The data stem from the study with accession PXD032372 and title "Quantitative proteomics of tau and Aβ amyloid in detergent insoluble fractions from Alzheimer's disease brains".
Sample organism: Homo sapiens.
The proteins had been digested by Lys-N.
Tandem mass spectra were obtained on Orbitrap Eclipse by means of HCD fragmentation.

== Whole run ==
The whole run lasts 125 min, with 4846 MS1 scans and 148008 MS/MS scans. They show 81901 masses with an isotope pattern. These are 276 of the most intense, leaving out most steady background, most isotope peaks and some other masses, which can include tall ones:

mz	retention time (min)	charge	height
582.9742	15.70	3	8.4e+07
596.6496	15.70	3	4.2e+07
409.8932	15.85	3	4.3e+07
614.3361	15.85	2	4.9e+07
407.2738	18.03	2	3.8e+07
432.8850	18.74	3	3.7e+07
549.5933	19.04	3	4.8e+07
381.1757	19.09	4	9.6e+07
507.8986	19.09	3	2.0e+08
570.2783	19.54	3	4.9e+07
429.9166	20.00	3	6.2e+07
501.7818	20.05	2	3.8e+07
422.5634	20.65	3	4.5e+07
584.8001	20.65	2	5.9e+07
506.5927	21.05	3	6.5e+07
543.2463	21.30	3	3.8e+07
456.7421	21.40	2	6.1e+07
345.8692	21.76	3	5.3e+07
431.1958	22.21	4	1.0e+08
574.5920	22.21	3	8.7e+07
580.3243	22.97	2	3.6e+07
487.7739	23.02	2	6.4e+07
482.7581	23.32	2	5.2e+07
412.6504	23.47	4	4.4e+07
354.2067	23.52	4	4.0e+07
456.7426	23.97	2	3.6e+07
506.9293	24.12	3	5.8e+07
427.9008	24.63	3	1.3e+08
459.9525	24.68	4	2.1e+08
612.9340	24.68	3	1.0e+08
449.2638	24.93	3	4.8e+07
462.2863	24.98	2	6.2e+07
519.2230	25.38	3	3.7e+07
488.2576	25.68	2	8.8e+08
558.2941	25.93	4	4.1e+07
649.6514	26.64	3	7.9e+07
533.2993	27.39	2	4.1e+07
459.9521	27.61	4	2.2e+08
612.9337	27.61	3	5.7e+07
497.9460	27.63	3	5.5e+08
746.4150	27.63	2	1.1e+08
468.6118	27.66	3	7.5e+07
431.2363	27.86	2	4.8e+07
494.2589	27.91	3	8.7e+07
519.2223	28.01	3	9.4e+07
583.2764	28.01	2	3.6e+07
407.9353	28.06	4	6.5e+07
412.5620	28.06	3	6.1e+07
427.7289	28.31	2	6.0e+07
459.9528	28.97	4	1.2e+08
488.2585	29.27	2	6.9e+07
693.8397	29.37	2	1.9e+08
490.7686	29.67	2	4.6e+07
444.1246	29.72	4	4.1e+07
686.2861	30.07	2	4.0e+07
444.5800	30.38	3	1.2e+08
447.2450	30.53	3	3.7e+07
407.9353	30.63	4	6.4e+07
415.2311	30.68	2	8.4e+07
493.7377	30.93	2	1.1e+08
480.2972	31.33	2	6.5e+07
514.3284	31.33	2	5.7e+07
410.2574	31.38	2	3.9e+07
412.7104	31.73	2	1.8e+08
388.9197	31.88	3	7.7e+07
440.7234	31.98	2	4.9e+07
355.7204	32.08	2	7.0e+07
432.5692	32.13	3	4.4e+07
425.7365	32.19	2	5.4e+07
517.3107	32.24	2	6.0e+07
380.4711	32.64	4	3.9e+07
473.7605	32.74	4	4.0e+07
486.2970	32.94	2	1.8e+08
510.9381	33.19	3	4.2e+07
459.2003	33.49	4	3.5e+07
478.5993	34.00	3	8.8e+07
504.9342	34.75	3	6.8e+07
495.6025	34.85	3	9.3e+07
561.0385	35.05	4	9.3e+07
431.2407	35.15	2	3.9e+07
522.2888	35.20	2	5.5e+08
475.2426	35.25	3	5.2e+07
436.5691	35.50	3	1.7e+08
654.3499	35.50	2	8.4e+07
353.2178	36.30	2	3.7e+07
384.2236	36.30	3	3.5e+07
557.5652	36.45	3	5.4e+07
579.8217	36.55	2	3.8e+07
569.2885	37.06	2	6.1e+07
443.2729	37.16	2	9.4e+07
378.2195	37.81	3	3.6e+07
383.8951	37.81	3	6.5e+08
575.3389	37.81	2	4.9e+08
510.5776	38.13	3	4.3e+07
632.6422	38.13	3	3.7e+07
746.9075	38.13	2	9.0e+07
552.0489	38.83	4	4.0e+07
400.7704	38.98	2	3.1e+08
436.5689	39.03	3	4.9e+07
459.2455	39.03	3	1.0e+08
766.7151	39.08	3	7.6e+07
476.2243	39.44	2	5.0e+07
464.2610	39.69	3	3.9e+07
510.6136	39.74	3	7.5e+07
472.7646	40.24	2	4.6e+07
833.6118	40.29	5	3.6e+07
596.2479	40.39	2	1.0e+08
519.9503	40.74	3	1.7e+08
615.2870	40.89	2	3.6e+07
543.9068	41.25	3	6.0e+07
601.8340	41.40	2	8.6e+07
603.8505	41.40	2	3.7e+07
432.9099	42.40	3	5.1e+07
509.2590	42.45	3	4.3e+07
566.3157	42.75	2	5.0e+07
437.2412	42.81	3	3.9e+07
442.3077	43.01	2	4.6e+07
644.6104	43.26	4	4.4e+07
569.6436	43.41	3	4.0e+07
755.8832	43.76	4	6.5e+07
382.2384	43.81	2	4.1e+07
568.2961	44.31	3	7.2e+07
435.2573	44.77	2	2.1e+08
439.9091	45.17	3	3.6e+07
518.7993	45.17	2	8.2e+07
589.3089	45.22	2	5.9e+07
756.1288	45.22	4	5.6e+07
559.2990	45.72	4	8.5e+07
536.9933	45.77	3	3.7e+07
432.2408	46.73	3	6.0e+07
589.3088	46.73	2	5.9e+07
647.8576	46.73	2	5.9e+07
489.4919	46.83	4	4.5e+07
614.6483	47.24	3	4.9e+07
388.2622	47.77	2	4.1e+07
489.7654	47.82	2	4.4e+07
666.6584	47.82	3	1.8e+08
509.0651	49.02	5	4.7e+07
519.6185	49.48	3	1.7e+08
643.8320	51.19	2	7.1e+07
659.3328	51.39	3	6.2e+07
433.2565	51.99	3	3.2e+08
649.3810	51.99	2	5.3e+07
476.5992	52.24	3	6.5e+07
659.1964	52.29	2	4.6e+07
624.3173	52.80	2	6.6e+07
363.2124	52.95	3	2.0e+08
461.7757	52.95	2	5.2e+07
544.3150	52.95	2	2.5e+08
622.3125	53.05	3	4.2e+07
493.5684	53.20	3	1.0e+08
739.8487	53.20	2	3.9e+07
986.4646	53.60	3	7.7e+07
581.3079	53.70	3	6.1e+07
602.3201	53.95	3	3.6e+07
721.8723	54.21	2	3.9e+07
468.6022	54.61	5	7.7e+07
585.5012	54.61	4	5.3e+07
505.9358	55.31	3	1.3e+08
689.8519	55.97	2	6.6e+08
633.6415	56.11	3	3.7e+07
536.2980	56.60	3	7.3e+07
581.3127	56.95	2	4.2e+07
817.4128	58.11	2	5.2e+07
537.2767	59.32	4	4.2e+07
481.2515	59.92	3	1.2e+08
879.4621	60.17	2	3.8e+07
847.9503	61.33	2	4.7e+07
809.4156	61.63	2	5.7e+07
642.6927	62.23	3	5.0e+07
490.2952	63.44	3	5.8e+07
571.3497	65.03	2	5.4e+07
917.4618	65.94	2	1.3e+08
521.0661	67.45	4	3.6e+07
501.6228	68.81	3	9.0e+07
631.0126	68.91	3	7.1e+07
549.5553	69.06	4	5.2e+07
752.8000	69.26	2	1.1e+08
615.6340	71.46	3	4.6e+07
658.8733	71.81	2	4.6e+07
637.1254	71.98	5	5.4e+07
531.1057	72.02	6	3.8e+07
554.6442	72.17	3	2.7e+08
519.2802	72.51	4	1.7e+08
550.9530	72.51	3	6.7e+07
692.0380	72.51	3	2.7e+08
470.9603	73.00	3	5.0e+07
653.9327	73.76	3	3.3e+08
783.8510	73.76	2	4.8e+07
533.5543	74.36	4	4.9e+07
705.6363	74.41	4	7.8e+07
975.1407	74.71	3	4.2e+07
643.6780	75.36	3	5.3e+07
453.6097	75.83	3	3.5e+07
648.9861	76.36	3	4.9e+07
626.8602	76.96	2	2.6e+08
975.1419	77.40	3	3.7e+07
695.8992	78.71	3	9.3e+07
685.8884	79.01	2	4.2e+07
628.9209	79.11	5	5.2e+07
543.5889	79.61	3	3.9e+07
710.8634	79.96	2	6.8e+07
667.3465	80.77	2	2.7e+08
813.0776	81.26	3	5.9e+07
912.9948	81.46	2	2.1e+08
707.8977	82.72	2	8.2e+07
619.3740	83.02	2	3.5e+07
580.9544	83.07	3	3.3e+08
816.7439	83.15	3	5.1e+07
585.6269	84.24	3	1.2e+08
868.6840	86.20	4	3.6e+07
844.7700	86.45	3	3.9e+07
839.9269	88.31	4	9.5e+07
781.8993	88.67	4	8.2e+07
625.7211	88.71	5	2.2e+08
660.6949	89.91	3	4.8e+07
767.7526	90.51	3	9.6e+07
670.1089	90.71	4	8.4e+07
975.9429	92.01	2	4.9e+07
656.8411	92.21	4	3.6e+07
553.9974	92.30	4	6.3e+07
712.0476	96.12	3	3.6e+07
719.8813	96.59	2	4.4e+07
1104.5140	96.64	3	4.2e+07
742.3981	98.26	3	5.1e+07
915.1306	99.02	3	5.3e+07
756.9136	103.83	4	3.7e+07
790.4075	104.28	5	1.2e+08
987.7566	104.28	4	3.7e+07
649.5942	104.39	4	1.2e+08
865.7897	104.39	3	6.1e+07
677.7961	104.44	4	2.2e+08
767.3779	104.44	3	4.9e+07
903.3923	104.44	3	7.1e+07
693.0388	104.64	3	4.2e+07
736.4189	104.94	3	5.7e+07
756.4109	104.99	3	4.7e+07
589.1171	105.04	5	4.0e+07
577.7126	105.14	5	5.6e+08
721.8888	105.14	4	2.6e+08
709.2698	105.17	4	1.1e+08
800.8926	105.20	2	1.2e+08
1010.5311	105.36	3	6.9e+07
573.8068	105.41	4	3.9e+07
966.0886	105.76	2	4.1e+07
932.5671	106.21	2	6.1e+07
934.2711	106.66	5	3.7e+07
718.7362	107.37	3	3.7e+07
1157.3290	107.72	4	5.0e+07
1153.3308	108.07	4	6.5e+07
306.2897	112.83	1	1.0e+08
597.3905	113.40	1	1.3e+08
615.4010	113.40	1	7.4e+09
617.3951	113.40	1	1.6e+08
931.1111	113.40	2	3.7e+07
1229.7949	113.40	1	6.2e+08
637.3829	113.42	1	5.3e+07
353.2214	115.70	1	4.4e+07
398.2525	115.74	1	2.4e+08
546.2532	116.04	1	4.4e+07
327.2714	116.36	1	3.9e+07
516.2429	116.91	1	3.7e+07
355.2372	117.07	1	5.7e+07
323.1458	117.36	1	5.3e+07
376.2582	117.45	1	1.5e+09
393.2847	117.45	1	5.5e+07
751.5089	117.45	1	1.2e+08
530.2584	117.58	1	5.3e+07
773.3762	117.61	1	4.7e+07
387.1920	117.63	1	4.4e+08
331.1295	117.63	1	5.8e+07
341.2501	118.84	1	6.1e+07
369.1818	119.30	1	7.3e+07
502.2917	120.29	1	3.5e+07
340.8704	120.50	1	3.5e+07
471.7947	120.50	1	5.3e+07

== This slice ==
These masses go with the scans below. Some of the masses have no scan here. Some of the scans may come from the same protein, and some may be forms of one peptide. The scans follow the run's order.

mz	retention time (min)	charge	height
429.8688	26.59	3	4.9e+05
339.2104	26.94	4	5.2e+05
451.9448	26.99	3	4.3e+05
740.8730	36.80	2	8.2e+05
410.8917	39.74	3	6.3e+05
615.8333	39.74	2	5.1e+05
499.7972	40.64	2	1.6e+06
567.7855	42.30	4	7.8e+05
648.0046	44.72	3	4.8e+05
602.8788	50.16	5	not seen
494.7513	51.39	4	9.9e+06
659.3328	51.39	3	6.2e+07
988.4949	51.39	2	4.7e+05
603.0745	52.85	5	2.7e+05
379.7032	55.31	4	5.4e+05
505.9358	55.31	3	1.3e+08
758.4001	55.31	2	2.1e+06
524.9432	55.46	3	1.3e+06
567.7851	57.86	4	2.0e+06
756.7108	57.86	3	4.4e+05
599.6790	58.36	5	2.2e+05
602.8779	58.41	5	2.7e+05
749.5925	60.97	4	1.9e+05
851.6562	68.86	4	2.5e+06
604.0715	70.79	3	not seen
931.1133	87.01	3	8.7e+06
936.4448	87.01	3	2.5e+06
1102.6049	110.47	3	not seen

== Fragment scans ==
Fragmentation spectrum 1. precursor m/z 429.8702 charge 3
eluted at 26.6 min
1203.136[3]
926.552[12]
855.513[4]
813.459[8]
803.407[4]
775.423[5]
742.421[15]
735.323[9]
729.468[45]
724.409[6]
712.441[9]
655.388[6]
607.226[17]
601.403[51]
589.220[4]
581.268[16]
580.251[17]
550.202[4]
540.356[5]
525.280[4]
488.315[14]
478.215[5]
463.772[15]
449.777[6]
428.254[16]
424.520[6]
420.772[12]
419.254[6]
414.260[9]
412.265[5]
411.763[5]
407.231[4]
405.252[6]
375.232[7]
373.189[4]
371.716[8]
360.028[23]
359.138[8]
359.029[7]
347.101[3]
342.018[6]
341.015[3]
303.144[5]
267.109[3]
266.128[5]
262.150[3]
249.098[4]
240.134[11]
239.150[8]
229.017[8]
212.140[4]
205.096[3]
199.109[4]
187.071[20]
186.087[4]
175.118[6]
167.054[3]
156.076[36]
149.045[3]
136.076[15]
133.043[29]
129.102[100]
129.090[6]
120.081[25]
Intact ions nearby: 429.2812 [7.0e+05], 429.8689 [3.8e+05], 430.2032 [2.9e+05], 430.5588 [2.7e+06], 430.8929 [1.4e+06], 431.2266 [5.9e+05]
Peptide candidates: {"KGFGYKGSC(+57.02)FH": "99%"}
Protein: Peptidyl-prolyl cis-trans isomerase A (PPIA, P62937)
Explained peaks: y1 (156.076), imm C(cam) (133.043), imm F (120.081), y5 (607.226), y10++ (580.251), imm Y (136.076), y6 (735.323), y2 (303.144), y4 (550.202), b4-NH3 (373.189), y5-H2O (589.220)

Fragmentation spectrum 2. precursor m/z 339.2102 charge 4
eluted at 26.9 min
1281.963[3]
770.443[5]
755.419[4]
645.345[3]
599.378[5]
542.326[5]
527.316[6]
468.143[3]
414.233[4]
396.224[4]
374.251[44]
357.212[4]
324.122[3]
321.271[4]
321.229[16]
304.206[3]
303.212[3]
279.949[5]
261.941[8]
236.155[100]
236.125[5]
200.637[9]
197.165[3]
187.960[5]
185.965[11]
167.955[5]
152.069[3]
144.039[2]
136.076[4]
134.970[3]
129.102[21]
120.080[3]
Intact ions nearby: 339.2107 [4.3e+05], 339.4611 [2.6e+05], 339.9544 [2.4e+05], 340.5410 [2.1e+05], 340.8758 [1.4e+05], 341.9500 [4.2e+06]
Peptide candidates: {"KLDGKLIDPKRA": "90%"}
Protein: Heterogeneous nuclear ribonucleoprotein D-like (HNRNPDL, O14979)
Explained peaks: y4++ (236.155), y3 (374.251), b5 (542.326), b4 (414.233), b3 (357.212), b4-H2O (396.224)

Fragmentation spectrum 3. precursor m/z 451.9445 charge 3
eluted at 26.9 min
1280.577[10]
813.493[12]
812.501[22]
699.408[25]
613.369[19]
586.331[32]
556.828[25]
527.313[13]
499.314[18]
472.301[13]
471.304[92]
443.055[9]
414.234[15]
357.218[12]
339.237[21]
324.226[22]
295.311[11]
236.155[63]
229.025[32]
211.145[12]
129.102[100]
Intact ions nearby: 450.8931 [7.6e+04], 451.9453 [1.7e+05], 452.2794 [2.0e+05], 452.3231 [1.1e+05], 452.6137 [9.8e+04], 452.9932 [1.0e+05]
Same neutral mass as scan 2, at another charge and at about the same time. Recurring here: scan 2's b3, b4 and y4++.
Peptide candidates: {"KLDGKLIDPKRA": "99%"}
Protein: Heterogeneous nuclear ribonucleoprotein D-like (HNRNPDL, O14979)
Explained peaks: y4 (471.304), y4++ (236.155), y5 (586.331), y10++ (556.828), y6 (699.408), y7 (812.501), y11++ (613.369), y9++ (499.314), b4 (414.234), b3 (357.218)

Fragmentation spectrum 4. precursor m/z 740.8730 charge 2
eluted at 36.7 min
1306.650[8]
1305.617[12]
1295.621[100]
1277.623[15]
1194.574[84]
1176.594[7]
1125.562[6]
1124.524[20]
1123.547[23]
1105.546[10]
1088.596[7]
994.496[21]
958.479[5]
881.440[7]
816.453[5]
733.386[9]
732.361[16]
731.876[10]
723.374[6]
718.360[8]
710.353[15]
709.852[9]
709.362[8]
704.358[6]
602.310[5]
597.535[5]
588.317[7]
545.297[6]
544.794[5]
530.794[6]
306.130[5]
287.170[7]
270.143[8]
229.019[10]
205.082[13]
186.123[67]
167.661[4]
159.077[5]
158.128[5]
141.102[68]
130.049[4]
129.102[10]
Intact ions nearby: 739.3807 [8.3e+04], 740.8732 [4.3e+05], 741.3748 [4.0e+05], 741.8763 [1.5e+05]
Peptide candidates: {"(+57.02)-KTAENFRALSTGE": "75%", "K(+57.02)TAENFRALSTGE": "15%"}
Protein: Peptidyl-prolyl cis-trans isomerase A (PPIA, P62937) (or a close relative)
Explained peaks, assuming the first: y12 (1295.621), y11 (1194.574), b1 (186.123), y10 (1123.547), y9 (994.496), precursor-NH3++ (732.361), y12-H2O (1277.623), y2 (205.082), precursor-H2O++ (731.876), y10-H2O (1105.546), y7 (733.386), b2-NH3 (270.143), b10++ (588.317), b2 (287.170), b9 (1088.596), b9++ isotope (545.297), b8-NH3 (958.479), y3 (306.130), a1 (158.128), b9++ (544.794), internal TG (159.077), y1-H2O (130.049)

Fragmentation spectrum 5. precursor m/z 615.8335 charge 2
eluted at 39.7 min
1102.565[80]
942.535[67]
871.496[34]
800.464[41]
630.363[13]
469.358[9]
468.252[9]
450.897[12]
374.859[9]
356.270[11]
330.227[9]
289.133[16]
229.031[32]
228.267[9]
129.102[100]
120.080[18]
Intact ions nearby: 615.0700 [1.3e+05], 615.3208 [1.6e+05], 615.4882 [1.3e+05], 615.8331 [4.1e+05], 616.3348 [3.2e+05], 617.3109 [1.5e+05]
Peptide candidates: {"KC(+57.02)AAGLAELAAR": "90%"}
Protein: COP9 signalosome complex subunit 1 (GPS1, Q13098)
Explained peaks: y11 (1102.565), y10 (942.535), y8 (800.464), y9 (871.496), b2 (289.133), y6 (630.363)

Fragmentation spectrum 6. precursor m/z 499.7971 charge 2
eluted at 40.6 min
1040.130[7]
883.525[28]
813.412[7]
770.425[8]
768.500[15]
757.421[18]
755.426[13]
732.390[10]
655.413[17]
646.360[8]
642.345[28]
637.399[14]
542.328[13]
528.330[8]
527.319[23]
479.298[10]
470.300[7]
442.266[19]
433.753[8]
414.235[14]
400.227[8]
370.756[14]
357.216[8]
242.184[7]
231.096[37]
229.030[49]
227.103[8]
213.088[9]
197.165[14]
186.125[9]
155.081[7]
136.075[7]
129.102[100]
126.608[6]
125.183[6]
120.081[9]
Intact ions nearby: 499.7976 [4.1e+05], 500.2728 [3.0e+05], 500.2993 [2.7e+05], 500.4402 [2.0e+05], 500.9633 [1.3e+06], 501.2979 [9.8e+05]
Against scan 3, this peptide measures about 355.23 Da lighter. Recurring here: that scan's b3 and b4. Shifted by that mass: scan 3's y5 to 231.096 (y2 here).
Peptide candidates: {"KLDGKLIDP": "99%"}
Protein: Heterogeneous nuclear ribonucleoprotein D-like (HNRNPDL, O14979)
Explained peaks: y2 (231.096), b8 (883.525), b8++ (442.266), y7 (757.421), b6 (655.413), b7 (768.500), b6-H2O (637.399), b4 (414.235), b5 (542.328), y2-H2O (213.088), b8-NH3++ (433.753), b3 (357.216), internal KLID (470.300), b2 (242.184)

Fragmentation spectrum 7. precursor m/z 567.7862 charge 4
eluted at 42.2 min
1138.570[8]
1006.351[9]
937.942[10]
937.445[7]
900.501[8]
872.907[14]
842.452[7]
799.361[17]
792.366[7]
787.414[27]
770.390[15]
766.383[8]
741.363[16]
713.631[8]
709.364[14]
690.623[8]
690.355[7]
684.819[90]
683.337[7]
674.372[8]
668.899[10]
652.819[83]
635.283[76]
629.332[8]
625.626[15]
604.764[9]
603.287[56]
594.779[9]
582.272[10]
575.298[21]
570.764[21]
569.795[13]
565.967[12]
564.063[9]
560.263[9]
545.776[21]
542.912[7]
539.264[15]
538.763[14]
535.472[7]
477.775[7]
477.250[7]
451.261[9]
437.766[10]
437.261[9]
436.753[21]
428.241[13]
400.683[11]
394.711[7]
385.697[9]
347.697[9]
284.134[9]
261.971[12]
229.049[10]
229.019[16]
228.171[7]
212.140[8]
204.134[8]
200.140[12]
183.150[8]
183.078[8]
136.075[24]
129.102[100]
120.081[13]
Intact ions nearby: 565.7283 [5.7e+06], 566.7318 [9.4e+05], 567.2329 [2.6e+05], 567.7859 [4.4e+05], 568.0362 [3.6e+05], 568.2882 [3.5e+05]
Peptide candidates: {"KVKEGMNIVEAM(+15.99)ERFGSRNG": "90%"}
Protein: Peptidyl-prolyl cis-trans isomerase A (PPIA, P62937)
Explained peaks: y12++ (684.819), y12-CH4SO++ (652.819), y11++ (635.283), y11-CH4SO++ (603.287), b7 (787.414), y10++ (570.764), y13++ (741.363), b7-NH3 (770.390), y10-CH4SO++ isotope (539.264), y13-CH4SO++ (709.364), y10-CH4SO++ (538.763), imm F (120.081), b7-NH3++ (385.697), b8 (900.501), b2 (228.171)

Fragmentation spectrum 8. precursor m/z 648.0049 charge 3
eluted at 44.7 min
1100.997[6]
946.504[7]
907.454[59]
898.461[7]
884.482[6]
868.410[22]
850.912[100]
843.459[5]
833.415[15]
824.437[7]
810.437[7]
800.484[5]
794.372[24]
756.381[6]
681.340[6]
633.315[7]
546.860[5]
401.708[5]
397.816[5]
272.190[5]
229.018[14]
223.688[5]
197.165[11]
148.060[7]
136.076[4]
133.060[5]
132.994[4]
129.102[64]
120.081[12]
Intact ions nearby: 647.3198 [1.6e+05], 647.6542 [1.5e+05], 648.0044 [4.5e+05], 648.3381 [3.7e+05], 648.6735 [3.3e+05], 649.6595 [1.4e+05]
Peptide candidates: {"KILYARDVDQRSTTFE": "90%"}
Protein: COP9 signalosome complex subunit 1 (GPS1, Q13098)
Explained peaks: y14++ (850.912), y15++ (907.454), y13++ (794.372), y7 (868.410), imm F (120.081), b14++ (824.437), y1 (148.060), b7-NH3 (843.459), imm Y (136.076)

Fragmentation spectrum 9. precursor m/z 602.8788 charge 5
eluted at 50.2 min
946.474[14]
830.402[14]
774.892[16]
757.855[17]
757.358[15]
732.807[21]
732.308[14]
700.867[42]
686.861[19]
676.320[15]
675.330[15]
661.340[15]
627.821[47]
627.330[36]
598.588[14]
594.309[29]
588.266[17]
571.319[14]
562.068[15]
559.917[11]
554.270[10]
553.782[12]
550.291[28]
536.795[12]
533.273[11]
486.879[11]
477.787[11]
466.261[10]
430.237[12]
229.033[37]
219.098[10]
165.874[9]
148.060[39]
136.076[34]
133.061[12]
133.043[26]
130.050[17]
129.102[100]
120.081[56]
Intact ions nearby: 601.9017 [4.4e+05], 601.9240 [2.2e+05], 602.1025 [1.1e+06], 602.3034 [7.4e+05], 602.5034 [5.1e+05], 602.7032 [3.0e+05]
Peptide candidates: {"KGSC(+57.02)FHRIIPGFM(+15.99)C(+57.02)QGGDFTRHNGTGG": "60%", "something else": "40%"}
Protein: Peptidyl-prolyl cis-trans isomerase A (PPIA, P62937), if the peptide is right
Explained peaks: imm F (120.081), b12++ (700.867), b11++ (627.330), b9++ (550.291), imm C(cam) (133.043), y14++ isotope (732.807), y12++ (588.266), y14++ (732.308), y2 (133.061)

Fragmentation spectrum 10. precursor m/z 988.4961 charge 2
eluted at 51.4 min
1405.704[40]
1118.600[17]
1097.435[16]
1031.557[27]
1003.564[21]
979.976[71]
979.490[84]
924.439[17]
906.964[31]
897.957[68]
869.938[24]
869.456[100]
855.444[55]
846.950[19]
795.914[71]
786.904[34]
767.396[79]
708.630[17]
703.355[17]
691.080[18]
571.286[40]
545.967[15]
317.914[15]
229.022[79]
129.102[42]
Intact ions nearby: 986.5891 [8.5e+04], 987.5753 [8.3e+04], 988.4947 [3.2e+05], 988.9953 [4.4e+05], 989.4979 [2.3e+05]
Peptide candidates: {"KTAENFRALSTGEKGFGY": "90%"}
Protein: Peptidyl-prolyl cis-trans isomerase A (PPIA, P62937)
Explained peaks: b16++ (869.456), precursor-H2O++ (979.490), b14++ (767.396), b15++ (795.914), precursor-NH3++ (979.976), b17++ (897.957), b13 (1405.704), y5 (571.286), b15-H2O++ (786.904), b9 (1031.557), a9 (1003.564), b13++ (703.355), y17++ (924.439), b10 (1118.600)

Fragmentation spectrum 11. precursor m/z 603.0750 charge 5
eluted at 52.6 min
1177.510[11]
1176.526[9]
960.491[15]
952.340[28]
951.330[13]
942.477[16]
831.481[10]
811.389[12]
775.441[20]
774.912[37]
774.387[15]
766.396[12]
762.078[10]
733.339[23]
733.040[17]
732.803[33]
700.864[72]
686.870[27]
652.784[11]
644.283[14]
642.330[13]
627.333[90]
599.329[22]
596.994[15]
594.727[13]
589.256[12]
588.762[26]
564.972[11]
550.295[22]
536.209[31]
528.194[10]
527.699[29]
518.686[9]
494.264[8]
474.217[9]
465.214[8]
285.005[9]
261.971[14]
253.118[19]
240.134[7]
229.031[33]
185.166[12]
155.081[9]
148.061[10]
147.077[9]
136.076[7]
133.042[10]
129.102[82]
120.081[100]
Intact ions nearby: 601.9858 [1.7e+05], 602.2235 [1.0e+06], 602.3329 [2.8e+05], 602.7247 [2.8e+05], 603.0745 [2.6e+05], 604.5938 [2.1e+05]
Peptide candidates: {"KGSC(+57.02)FHRIIPGFM(+15.99)C(+57.02)QGGDFTRHN(+0.98)GTGG": "75%", "something else": "25%"}
Protein: Peptidyl-prolyl cis-trans isomerase A (PPIA, P62937), if the peptide is right
Explained peaks: imm F (120.081), b11++ (627.333), b12++ (700.864), y14++ (732.803), y12++ (588.762), b9++ (550.295), b13++ (774.387), y13-NH3++ (644.283), y13++ (652.784), imm C(cam) (133.042), y12 (1176.526), y9++ (474.217), y9-H2O++ (465.214)

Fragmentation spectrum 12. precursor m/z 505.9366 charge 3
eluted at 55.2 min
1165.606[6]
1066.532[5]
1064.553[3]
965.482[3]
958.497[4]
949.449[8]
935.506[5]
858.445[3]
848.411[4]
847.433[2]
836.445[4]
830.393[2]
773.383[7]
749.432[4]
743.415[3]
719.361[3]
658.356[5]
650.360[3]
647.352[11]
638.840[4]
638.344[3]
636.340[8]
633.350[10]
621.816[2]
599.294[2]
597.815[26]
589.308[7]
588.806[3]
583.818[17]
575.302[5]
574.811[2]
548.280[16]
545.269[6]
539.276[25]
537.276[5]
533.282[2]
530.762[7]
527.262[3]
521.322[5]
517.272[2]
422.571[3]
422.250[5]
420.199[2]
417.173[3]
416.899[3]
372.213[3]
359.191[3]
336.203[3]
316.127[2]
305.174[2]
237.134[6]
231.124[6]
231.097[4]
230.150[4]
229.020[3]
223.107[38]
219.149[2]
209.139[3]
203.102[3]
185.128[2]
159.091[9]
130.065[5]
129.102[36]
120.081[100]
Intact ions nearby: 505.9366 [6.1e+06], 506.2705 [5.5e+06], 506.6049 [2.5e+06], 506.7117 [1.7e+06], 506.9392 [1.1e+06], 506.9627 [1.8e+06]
Peptide candidates: {"KTEWLDGKHVVFG": "99%"}
Protein: Peptidyl-prolyl cis-trans isomerase A (PPIA, P62937)
Explained peaks: imm F (120.081), y2 (223.107), b10++ (597.815), b9-H2O++ (539.276), b9++ (548.280), b11++ (647.352), imm W (159.091), b10-NH3++ (589.308), b6 (773.383), b4 (545.269), internal HV (237.134), internal GKHV (422.250), b5 (658.356), b8 (958.497), b11-NH3++ (638.840), internal TE (231.097), b2 (230.150), b10-H2O++ (588.806), y8 (858.445), internal TE-CO (203.102), internal HV-CO (209.139), b11-H2O++ (638.344), b3 (359.191), internal TEW (417.173), y7 (743.415), internal HVV (336.203), b4-H2O (527.262), y7++ (372.213), b7 (830.393), a4 (517.272), internal EW (316.127)

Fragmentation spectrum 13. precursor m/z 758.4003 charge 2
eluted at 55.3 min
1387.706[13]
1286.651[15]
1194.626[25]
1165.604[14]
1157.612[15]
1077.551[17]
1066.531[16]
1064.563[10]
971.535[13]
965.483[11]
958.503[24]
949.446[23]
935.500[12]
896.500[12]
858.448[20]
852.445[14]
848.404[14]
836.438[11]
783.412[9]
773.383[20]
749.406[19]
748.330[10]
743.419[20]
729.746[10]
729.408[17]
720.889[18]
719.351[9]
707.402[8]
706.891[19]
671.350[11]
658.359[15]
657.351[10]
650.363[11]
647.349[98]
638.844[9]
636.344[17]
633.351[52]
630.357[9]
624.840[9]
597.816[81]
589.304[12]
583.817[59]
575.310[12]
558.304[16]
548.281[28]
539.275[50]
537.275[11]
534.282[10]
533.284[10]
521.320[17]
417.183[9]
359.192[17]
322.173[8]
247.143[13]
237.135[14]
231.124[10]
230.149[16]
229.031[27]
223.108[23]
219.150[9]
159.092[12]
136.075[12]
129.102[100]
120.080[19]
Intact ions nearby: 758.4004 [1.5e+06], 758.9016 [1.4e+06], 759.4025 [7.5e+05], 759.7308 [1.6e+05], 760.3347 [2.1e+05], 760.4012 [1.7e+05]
The same neutral mass as scan 12, in a different charge state and at about the same time. Shared peaks include scan 12's b6, b8, b9++, b10++, b11++, y2, y7 and y8.
Peptide candidates: {"KTEWLDGKHVVFG": "99%"}
Protein: Peptidyl-prolyl cis-trans isomerase A (PPIA, P62937)
Explained peaks: b11++ (647.349), b10++ (597.816), b9-H2O++ (539.275), b9++ (548.281), b10 (1194.626), b8 (958.503), y2 (223.108), b6 (773.383), y8 (858.448), y7 (743.419), imm F (120.080), b12++ (720.889), b3 (359.192), b9-H2O (1077.551), y5 (558.304), b2 (230.149), y10 (1157.612), y11 (1286.651), b5 (658.359), internal HV (237.135), internal VF (247.143), y9 (971.535), y12 (1387.706), b10-NH3++ (589.304), imm W (159.092), b11-NH3++ (638.844), a5 (630.357), internal VF-CO (219.150), y3 (322.173)

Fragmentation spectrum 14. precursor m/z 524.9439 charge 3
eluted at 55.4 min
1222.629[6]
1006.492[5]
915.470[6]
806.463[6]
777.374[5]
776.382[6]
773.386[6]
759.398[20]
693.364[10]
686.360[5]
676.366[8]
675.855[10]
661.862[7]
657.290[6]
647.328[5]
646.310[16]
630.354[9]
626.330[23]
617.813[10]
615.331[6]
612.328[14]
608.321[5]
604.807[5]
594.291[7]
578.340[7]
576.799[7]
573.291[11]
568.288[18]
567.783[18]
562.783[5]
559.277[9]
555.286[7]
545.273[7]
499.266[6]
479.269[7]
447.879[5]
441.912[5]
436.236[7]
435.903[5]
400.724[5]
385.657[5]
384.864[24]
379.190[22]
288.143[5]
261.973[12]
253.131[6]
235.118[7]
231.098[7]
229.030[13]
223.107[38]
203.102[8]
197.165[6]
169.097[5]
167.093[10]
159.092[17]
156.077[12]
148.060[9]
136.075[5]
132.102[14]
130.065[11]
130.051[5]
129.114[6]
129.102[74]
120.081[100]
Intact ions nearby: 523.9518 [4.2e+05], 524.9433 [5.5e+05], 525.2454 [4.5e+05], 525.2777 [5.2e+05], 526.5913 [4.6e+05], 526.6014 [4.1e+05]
Compared with scan 12, this peptide measures about 57.02 Da heavier. The peaks in common include scan 12's b4, b6 and y2. Shifted by that mass, divided by the ion's charge: that scan's b9++ to 576.799, b10++ to 626.330, b11++ to 675.855, y7++ to 400.724, y8 to 915.470.
Peptide candidates: {"KTEWLDGKH(+57.02)VVFG": "70%", "something else": "30%"}
Protein: Peptidyl-prolyl cis-trans isomerase A (PPIA, P62937), if the peptide is right
Explained peaks: imm F (120.081), y2 (223.107), b10++ (626.330), b9-NH3++ (568.288), b9-H2O++ (567.783), imm W (159.092), b11++ (675.855), b10-NH3++ (617.813), b9++ (576.799), b4 (545.273), y5 (615.331), b6 (773.386), y8 (915.470), y7++ (400.724)

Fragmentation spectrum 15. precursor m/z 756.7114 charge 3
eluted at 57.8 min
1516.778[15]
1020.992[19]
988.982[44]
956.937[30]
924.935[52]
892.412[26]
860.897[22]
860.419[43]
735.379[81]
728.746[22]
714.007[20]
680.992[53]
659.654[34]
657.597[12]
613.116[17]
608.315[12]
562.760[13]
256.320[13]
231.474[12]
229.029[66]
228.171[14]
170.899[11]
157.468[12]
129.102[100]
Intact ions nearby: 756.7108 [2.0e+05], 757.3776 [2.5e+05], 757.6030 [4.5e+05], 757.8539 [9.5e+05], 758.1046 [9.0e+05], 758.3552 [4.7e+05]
Peptide candidates: {"KVKEGM(+15.99)NIVEAMERFGSRNG": "80%", "KVKEGMNIVEAM(+15.99)ERFGSRNG": "10%"}
Protein: Peptidyl-prolyl cis-trans isomerase A (PPIA, P62937)
Explained peaks, assuming the first: precursor-CH4SO+++ (735.379), y18+++ (680.992), y17-CH4SO++ (924.935), y18-CH4SO++ (988.982), y16-CH4SO++ (860.419), y17++ (956.937), y16++ (892.412), y18++ (1020.992), b2 (228.171), y10++ (562.760), b11++ (608.315)

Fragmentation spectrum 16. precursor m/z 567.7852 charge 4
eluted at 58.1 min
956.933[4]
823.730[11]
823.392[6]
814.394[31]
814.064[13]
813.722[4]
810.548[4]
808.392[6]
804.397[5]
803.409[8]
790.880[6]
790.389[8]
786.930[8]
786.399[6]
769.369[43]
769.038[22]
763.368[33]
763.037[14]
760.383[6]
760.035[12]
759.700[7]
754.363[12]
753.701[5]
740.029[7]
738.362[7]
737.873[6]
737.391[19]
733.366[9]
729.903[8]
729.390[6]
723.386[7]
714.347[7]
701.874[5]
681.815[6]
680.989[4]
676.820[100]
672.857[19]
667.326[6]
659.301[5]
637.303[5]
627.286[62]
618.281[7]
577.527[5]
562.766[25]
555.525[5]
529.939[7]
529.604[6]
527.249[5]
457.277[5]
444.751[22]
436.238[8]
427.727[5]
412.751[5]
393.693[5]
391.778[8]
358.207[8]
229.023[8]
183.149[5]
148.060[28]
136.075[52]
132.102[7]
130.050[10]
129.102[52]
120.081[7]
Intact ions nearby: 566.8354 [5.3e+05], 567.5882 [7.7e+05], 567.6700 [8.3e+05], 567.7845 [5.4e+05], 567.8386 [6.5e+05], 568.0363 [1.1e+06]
Peptide candidates: {"KVKEGM(+15.99)NIVEAMERFGSRNG": "99%"}
Protein: Peptidyl-prolyl cis-trans isomerase A (PPIA, P62937)
Explained peaks: y12++ (676.820), y11++ (627.286), y10++ (562.766), y13++ (733.366), b7 (803.409), y14++ (790.389), imm F (120.081), y11-H2O++ (618.281), b13++ (738.362), y6 (637.303), y9++ (527.249), b7-NH3++ (393.693), y18+++ (680.989), y17++ (956.933)

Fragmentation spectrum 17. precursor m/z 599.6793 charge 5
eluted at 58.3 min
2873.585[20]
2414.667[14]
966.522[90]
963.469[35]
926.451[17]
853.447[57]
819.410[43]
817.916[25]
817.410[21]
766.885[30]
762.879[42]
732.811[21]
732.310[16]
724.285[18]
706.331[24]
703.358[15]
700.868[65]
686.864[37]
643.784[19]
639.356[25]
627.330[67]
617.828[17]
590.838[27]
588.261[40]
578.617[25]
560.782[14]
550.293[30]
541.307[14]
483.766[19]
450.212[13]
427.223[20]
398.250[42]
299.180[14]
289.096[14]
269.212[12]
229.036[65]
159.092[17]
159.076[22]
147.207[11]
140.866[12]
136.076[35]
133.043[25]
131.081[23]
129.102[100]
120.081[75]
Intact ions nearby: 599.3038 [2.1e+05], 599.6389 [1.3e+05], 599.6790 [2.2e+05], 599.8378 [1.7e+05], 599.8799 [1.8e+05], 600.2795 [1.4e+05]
Peptide candidates: {"KGSC(+57.02)FHRIIPGFMC(+57.02)QGGDFTRHNGTGG": "60%", "something else": "40%"}
Protein: Peptidyl-prolyl cis-trans isomerase A (PPIA, P62937), if the peptide is right
Explained peaks: imm F (120.081), b11++ (627.330), b12++ (700.868), y12++ (588.261), b9++ (550.293), imm C(cam) (133.043), y14++ isotope (732.811), y13-NH3++ (643.784), y14++ (732.310)

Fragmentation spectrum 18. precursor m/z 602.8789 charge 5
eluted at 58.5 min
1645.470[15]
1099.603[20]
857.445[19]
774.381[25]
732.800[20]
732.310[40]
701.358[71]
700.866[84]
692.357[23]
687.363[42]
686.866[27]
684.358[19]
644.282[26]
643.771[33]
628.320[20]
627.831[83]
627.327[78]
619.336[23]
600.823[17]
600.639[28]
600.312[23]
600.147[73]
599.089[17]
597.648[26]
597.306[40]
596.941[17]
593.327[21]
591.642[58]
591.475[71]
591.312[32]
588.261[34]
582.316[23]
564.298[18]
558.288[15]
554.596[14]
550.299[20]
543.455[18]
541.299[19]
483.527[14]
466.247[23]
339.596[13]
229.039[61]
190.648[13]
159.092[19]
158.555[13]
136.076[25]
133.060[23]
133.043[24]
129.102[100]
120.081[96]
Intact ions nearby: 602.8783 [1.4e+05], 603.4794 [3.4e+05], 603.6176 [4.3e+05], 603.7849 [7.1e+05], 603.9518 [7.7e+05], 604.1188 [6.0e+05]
Peptide candidates: {"KGSC(+57.02)FHRIIPGFM(+15.99)C(+57.02)QGGDFTRHNGTGG": "60%", "something else": "40%"}
Protein: Peptidyl-prolyl cis-trans isomerase A (PPIA, P62937), if the peptide is right
Explained peaks: imm F (120.081), b12++ (700.866), b11++ isotope (627.831), b11++ (627.327), y14++ (732.310), y12++ (588.261), y13-NH3++ (643.771), b13++ (774.381), imm C(cam) (133.043), y2 (133.060), b12-NH3++ (692.357), b9 (1099.603), b9++ (550.299), b9-H2O++ (541.299)

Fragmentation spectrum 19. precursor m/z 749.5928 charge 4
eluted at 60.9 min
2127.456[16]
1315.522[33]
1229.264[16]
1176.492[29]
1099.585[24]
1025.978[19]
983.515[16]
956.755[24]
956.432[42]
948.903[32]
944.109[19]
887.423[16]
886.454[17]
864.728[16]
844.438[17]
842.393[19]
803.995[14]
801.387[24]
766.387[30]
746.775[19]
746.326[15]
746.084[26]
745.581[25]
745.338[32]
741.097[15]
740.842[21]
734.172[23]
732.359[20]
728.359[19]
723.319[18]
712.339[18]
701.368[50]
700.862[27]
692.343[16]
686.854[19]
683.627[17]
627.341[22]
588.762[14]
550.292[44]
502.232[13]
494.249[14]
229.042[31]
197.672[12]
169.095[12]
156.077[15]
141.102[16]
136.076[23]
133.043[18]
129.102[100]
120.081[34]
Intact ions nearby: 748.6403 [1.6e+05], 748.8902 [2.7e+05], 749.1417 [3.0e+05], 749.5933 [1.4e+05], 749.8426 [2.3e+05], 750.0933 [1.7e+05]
Peptide candidates: {"KGSC(+57.02)FHRIIPGFMC(+57.02)QGGDFTRHN(+0.98)GTGG": "50%", "something else": "50%"}
Protein: Peptidyl-prolyl cis-trans isomerase A (PPIA, P62937), if the peptide is right
Explained peaks: b9++ (550.292), y26+++ (956.432), imm F (120.081), y18++ (948.903), precursor-NH3++++ (745.338), b13++ (766.387), y12 (1176.492), b12++ (700.862), b9 (1099.585), b11++ (627.341), imm C(cam) (133.043), b12-NH3++ (692.343), y12++ (588.762), b2-NH3 (169.095)

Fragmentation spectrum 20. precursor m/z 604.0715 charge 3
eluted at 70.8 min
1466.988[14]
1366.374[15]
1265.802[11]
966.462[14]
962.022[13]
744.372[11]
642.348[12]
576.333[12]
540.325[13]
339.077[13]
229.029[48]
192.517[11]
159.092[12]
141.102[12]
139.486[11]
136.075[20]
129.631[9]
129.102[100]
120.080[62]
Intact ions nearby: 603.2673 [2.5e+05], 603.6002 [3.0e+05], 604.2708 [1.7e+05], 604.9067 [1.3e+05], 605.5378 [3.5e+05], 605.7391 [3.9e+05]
Peptide candidates: no confident match

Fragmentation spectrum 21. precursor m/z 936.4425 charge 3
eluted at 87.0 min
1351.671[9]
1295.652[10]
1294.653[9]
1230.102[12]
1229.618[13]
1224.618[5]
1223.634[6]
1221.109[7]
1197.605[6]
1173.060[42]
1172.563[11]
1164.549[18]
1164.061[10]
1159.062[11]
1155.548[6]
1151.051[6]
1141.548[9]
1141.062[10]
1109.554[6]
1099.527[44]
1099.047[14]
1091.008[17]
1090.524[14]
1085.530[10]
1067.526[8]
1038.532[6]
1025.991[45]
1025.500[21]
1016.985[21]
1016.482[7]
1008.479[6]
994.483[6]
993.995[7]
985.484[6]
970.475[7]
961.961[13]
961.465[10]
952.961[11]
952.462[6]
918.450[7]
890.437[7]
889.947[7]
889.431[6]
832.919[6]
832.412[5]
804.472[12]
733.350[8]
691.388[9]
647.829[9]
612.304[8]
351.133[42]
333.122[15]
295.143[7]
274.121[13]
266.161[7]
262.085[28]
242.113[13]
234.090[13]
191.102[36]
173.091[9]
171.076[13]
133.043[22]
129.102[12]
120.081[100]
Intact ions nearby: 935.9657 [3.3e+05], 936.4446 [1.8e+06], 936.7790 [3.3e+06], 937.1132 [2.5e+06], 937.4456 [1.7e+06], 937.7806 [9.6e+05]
Peptide candidates: {"KHTGPGILSM(+15.99)ANAGPNTNGSQFFIC(+57.02)TA": "99%"}
Protein: Peptidyl-prolyl cis-trans isomerase A (PPIA, P62937)
Explained peaks: imm F (120.081), y3 (351.133), y2 (191.102), internal C(+57.02)T (262.085), imm C(cam) (133.043), b21-NH3++ (1016.985), b21++ (1025.500), y3-H2O (333.122), b22++ (1099.047), b22-NH3++ (1090.524), b20++ isotope (961.961), internal C(+57.02)T-CO (234.090), internal IC(+57.02) (274.121), b8 (804.472), b23++ (1172.563), b20-NH3++ (952.961), b23-NH3++ (1164.061), b13 isotope (1295.652), b20++ (961.465), b13++ (647.829), b14 (1351.671), y2-H2O (173.091), b7 (691.388), b13 (1294.653), b12++ (612.304), internal FF (295.143), b2 (266.161), b21-H2O++ (1016.482), b10 (1038.532), b20-H2O++ (952.462), b17++ isotope (832.919), b18++ (889.431), b12 (1223.634), b17++ (832.412)

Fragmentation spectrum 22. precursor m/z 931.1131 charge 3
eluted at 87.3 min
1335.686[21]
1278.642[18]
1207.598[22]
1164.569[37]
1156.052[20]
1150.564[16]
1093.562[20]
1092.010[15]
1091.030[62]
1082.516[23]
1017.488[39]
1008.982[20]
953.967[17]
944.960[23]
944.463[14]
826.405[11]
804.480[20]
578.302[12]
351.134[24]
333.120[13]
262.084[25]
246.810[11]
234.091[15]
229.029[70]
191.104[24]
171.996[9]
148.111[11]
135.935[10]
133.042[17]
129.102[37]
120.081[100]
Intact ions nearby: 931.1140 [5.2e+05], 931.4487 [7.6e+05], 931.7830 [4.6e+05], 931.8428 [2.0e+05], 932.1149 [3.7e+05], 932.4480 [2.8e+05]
Against scan 21, the neutral mass is about 15.99 Da lighter. Shared peaks include that scan's b8, y2 and y3. Shifted by that mass, divided by the ion's charge: that scan's b13 to 1278.642, b14 to 1335.686, b21++ to 1017.488, b22++ to 1091.030, b23++ to 1164.569.
Peptide candidates: {"KHTGPGILSMANAGPNTNGSQFFIC(+57.02)TA": "90%"}
Protein: Peptidyl-prolyl cis-trans isomerase A (PPIA, P62937)
Explained peaks: imm F (120.081), b22++ (1091.030), b21++ (1017.488), b23++ (1164.569), internal C(+57.02)T (262.084), y2 (191.104), y3 (351.134), b22-NH3++ (1082.516), b20-NH3++ (944.960), b14 (1335.686), b11 (1093.562), b21-NH3++ (1008.982), b8 (804.480), b23-NH3++ (1156.052), b13 (1278.642), imm C(cam) (133.042), internal C(+57.02)T-CO (234.091), b20-H2O++ (944.463), y3-H2O (333.120), b6 (578.302)

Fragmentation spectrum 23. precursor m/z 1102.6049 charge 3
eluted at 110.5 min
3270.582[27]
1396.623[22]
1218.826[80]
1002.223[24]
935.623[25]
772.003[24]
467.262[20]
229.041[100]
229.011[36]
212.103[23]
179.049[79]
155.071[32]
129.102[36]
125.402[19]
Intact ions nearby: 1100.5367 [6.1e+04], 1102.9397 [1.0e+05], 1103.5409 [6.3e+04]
Peptide candidates: {"KGLLPLVTILGLPNLPIDFPTSAAC(+57.02)QAVAGVC(+57.02)": "60%", "something else": "40%"}
Protein: E3 ubiquitin-protein ligase HUWE1 (HUWE1, Q7Z6Z7), if the peptide is right
Explained peaks: b12 (1218.826), y1 (179.049), b9 (935.623), b15++ (772.003)

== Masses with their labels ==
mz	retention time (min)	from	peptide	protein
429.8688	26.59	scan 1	KGFGYKGSC(+57.02)FH	PPIA
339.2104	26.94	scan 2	KLDGKLIDPKRA	HNRNPDL
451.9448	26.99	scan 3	KLDGKLIDPKRA	HNRNPDL
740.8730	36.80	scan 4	(+57.02)-KTAENFRALSTGE (site uncertain)	PPIA (or a close relative)
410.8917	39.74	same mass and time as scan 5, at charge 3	KC(+57.02)AAGLAELAAR	GPS1
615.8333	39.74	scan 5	KC(+57.02)AAGLAELAAR	GPS1
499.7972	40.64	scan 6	KLDGKLIDP	HNRNPDL
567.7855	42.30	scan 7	KVKEGMNIVEAM(+15.99)ERFGSRNG	PPIA
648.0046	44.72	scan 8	KILYARDVDQRSTTFE	GPS1
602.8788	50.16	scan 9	KGSC(+57.02)FHRIIPGFM(+15.99)C(+57.02)QGGDFTRHNGTGG (uncertain)	PPIA, if the peptide is right
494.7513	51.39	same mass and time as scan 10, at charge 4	KTAENFRALSTGEKGFGY	PPIA
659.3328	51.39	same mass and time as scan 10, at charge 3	KTAENFRALSTGEKGFGY	PPIA
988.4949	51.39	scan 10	KTAENFRALSTGEKGFGY	PPIA
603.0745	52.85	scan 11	KGSC(+57.02)FHRIIPGFM(+15.99)C(+57.02)QGGDFTRHN(+0.98)GTGG (uncertain)	PPIA, if the peptide is right
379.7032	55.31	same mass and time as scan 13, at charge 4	KTEWLDGKHVVFG	PPIA
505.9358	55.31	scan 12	KTEWLDGKHVVFG	PPIA
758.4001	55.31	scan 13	KTEWLDGKHVVFG	PPIA
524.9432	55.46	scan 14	KTEWLDGKH(+57.02)VVFG (uncertain)	PPIA, if the peptide is right
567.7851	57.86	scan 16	KVKEGM(+15.99)NIVEAMERFGSRNG	PPIA
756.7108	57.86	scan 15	KVKEGM(+15.99)NIVEAMERFGSRNG (site uncertain)	PPIA
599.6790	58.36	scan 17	KGSC(+57.02)FHRIIPGFMC(+57.02)QGGDFTRHNGTGG (uncertain)	PPIA, if the peptide is right
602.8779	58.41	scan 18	KGSC(+57.02)FHRIIPGFM(+15.99)C(+57.02)QGGDFTRHNGTGG (uncertain)	PPIA, if the peptide is right
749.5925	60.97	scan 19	KGSC(+57.02)FHRIIPGFMC(+57.02)QGGDFTRHN(+0.98)GTGG (only a guess)	PPIA, if the peptide is right
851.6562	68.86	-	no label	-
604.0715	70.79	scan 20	no label	-
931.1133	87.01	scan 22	KHTGPGILSMANAGPNTNGSQFFIC(+57.02)TA	PPIA
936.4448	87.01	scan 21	KHTGPGILSM(+15.99)ANAGPNTNGSQFFIC(+57.02)TA	PPIA
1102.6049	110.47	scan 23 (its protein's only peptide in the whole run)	KGLLPLVTILGLPNLPIDFPTSAAC(+57.02)QAVAGVC(+57.02) (uncertain)	HUWE1, if the peptide is right (rests on one peptide)

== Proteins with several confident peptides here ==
- Scans 1, 4, 7, 10, 12, 13, 15, 16, 21 and 22: 6 peptides of Peptidyl-prolyl cis-trans isomerase A (PPIA, P62937). These scans cover residues 31-54 and 91-150 of its 165 residues. 1 of the peptides could also come from a close relative. Scans 9, 11, 14, 17, 18 and 19 may belong here too.
- Scans 2, 3 and 6: 2 peptides of Heterogeneous nuclear ribonucleoprotein D-like (HNRNPDL, O14979). These scans cover residues 212-223 of its 420 residues.
- Scans 5 and 8: 2 peptides of COP9 signalosome complex subunit 1 (GPS1, Q13098). These scans cover residues 250-261 and 422-437 of its 491 residues.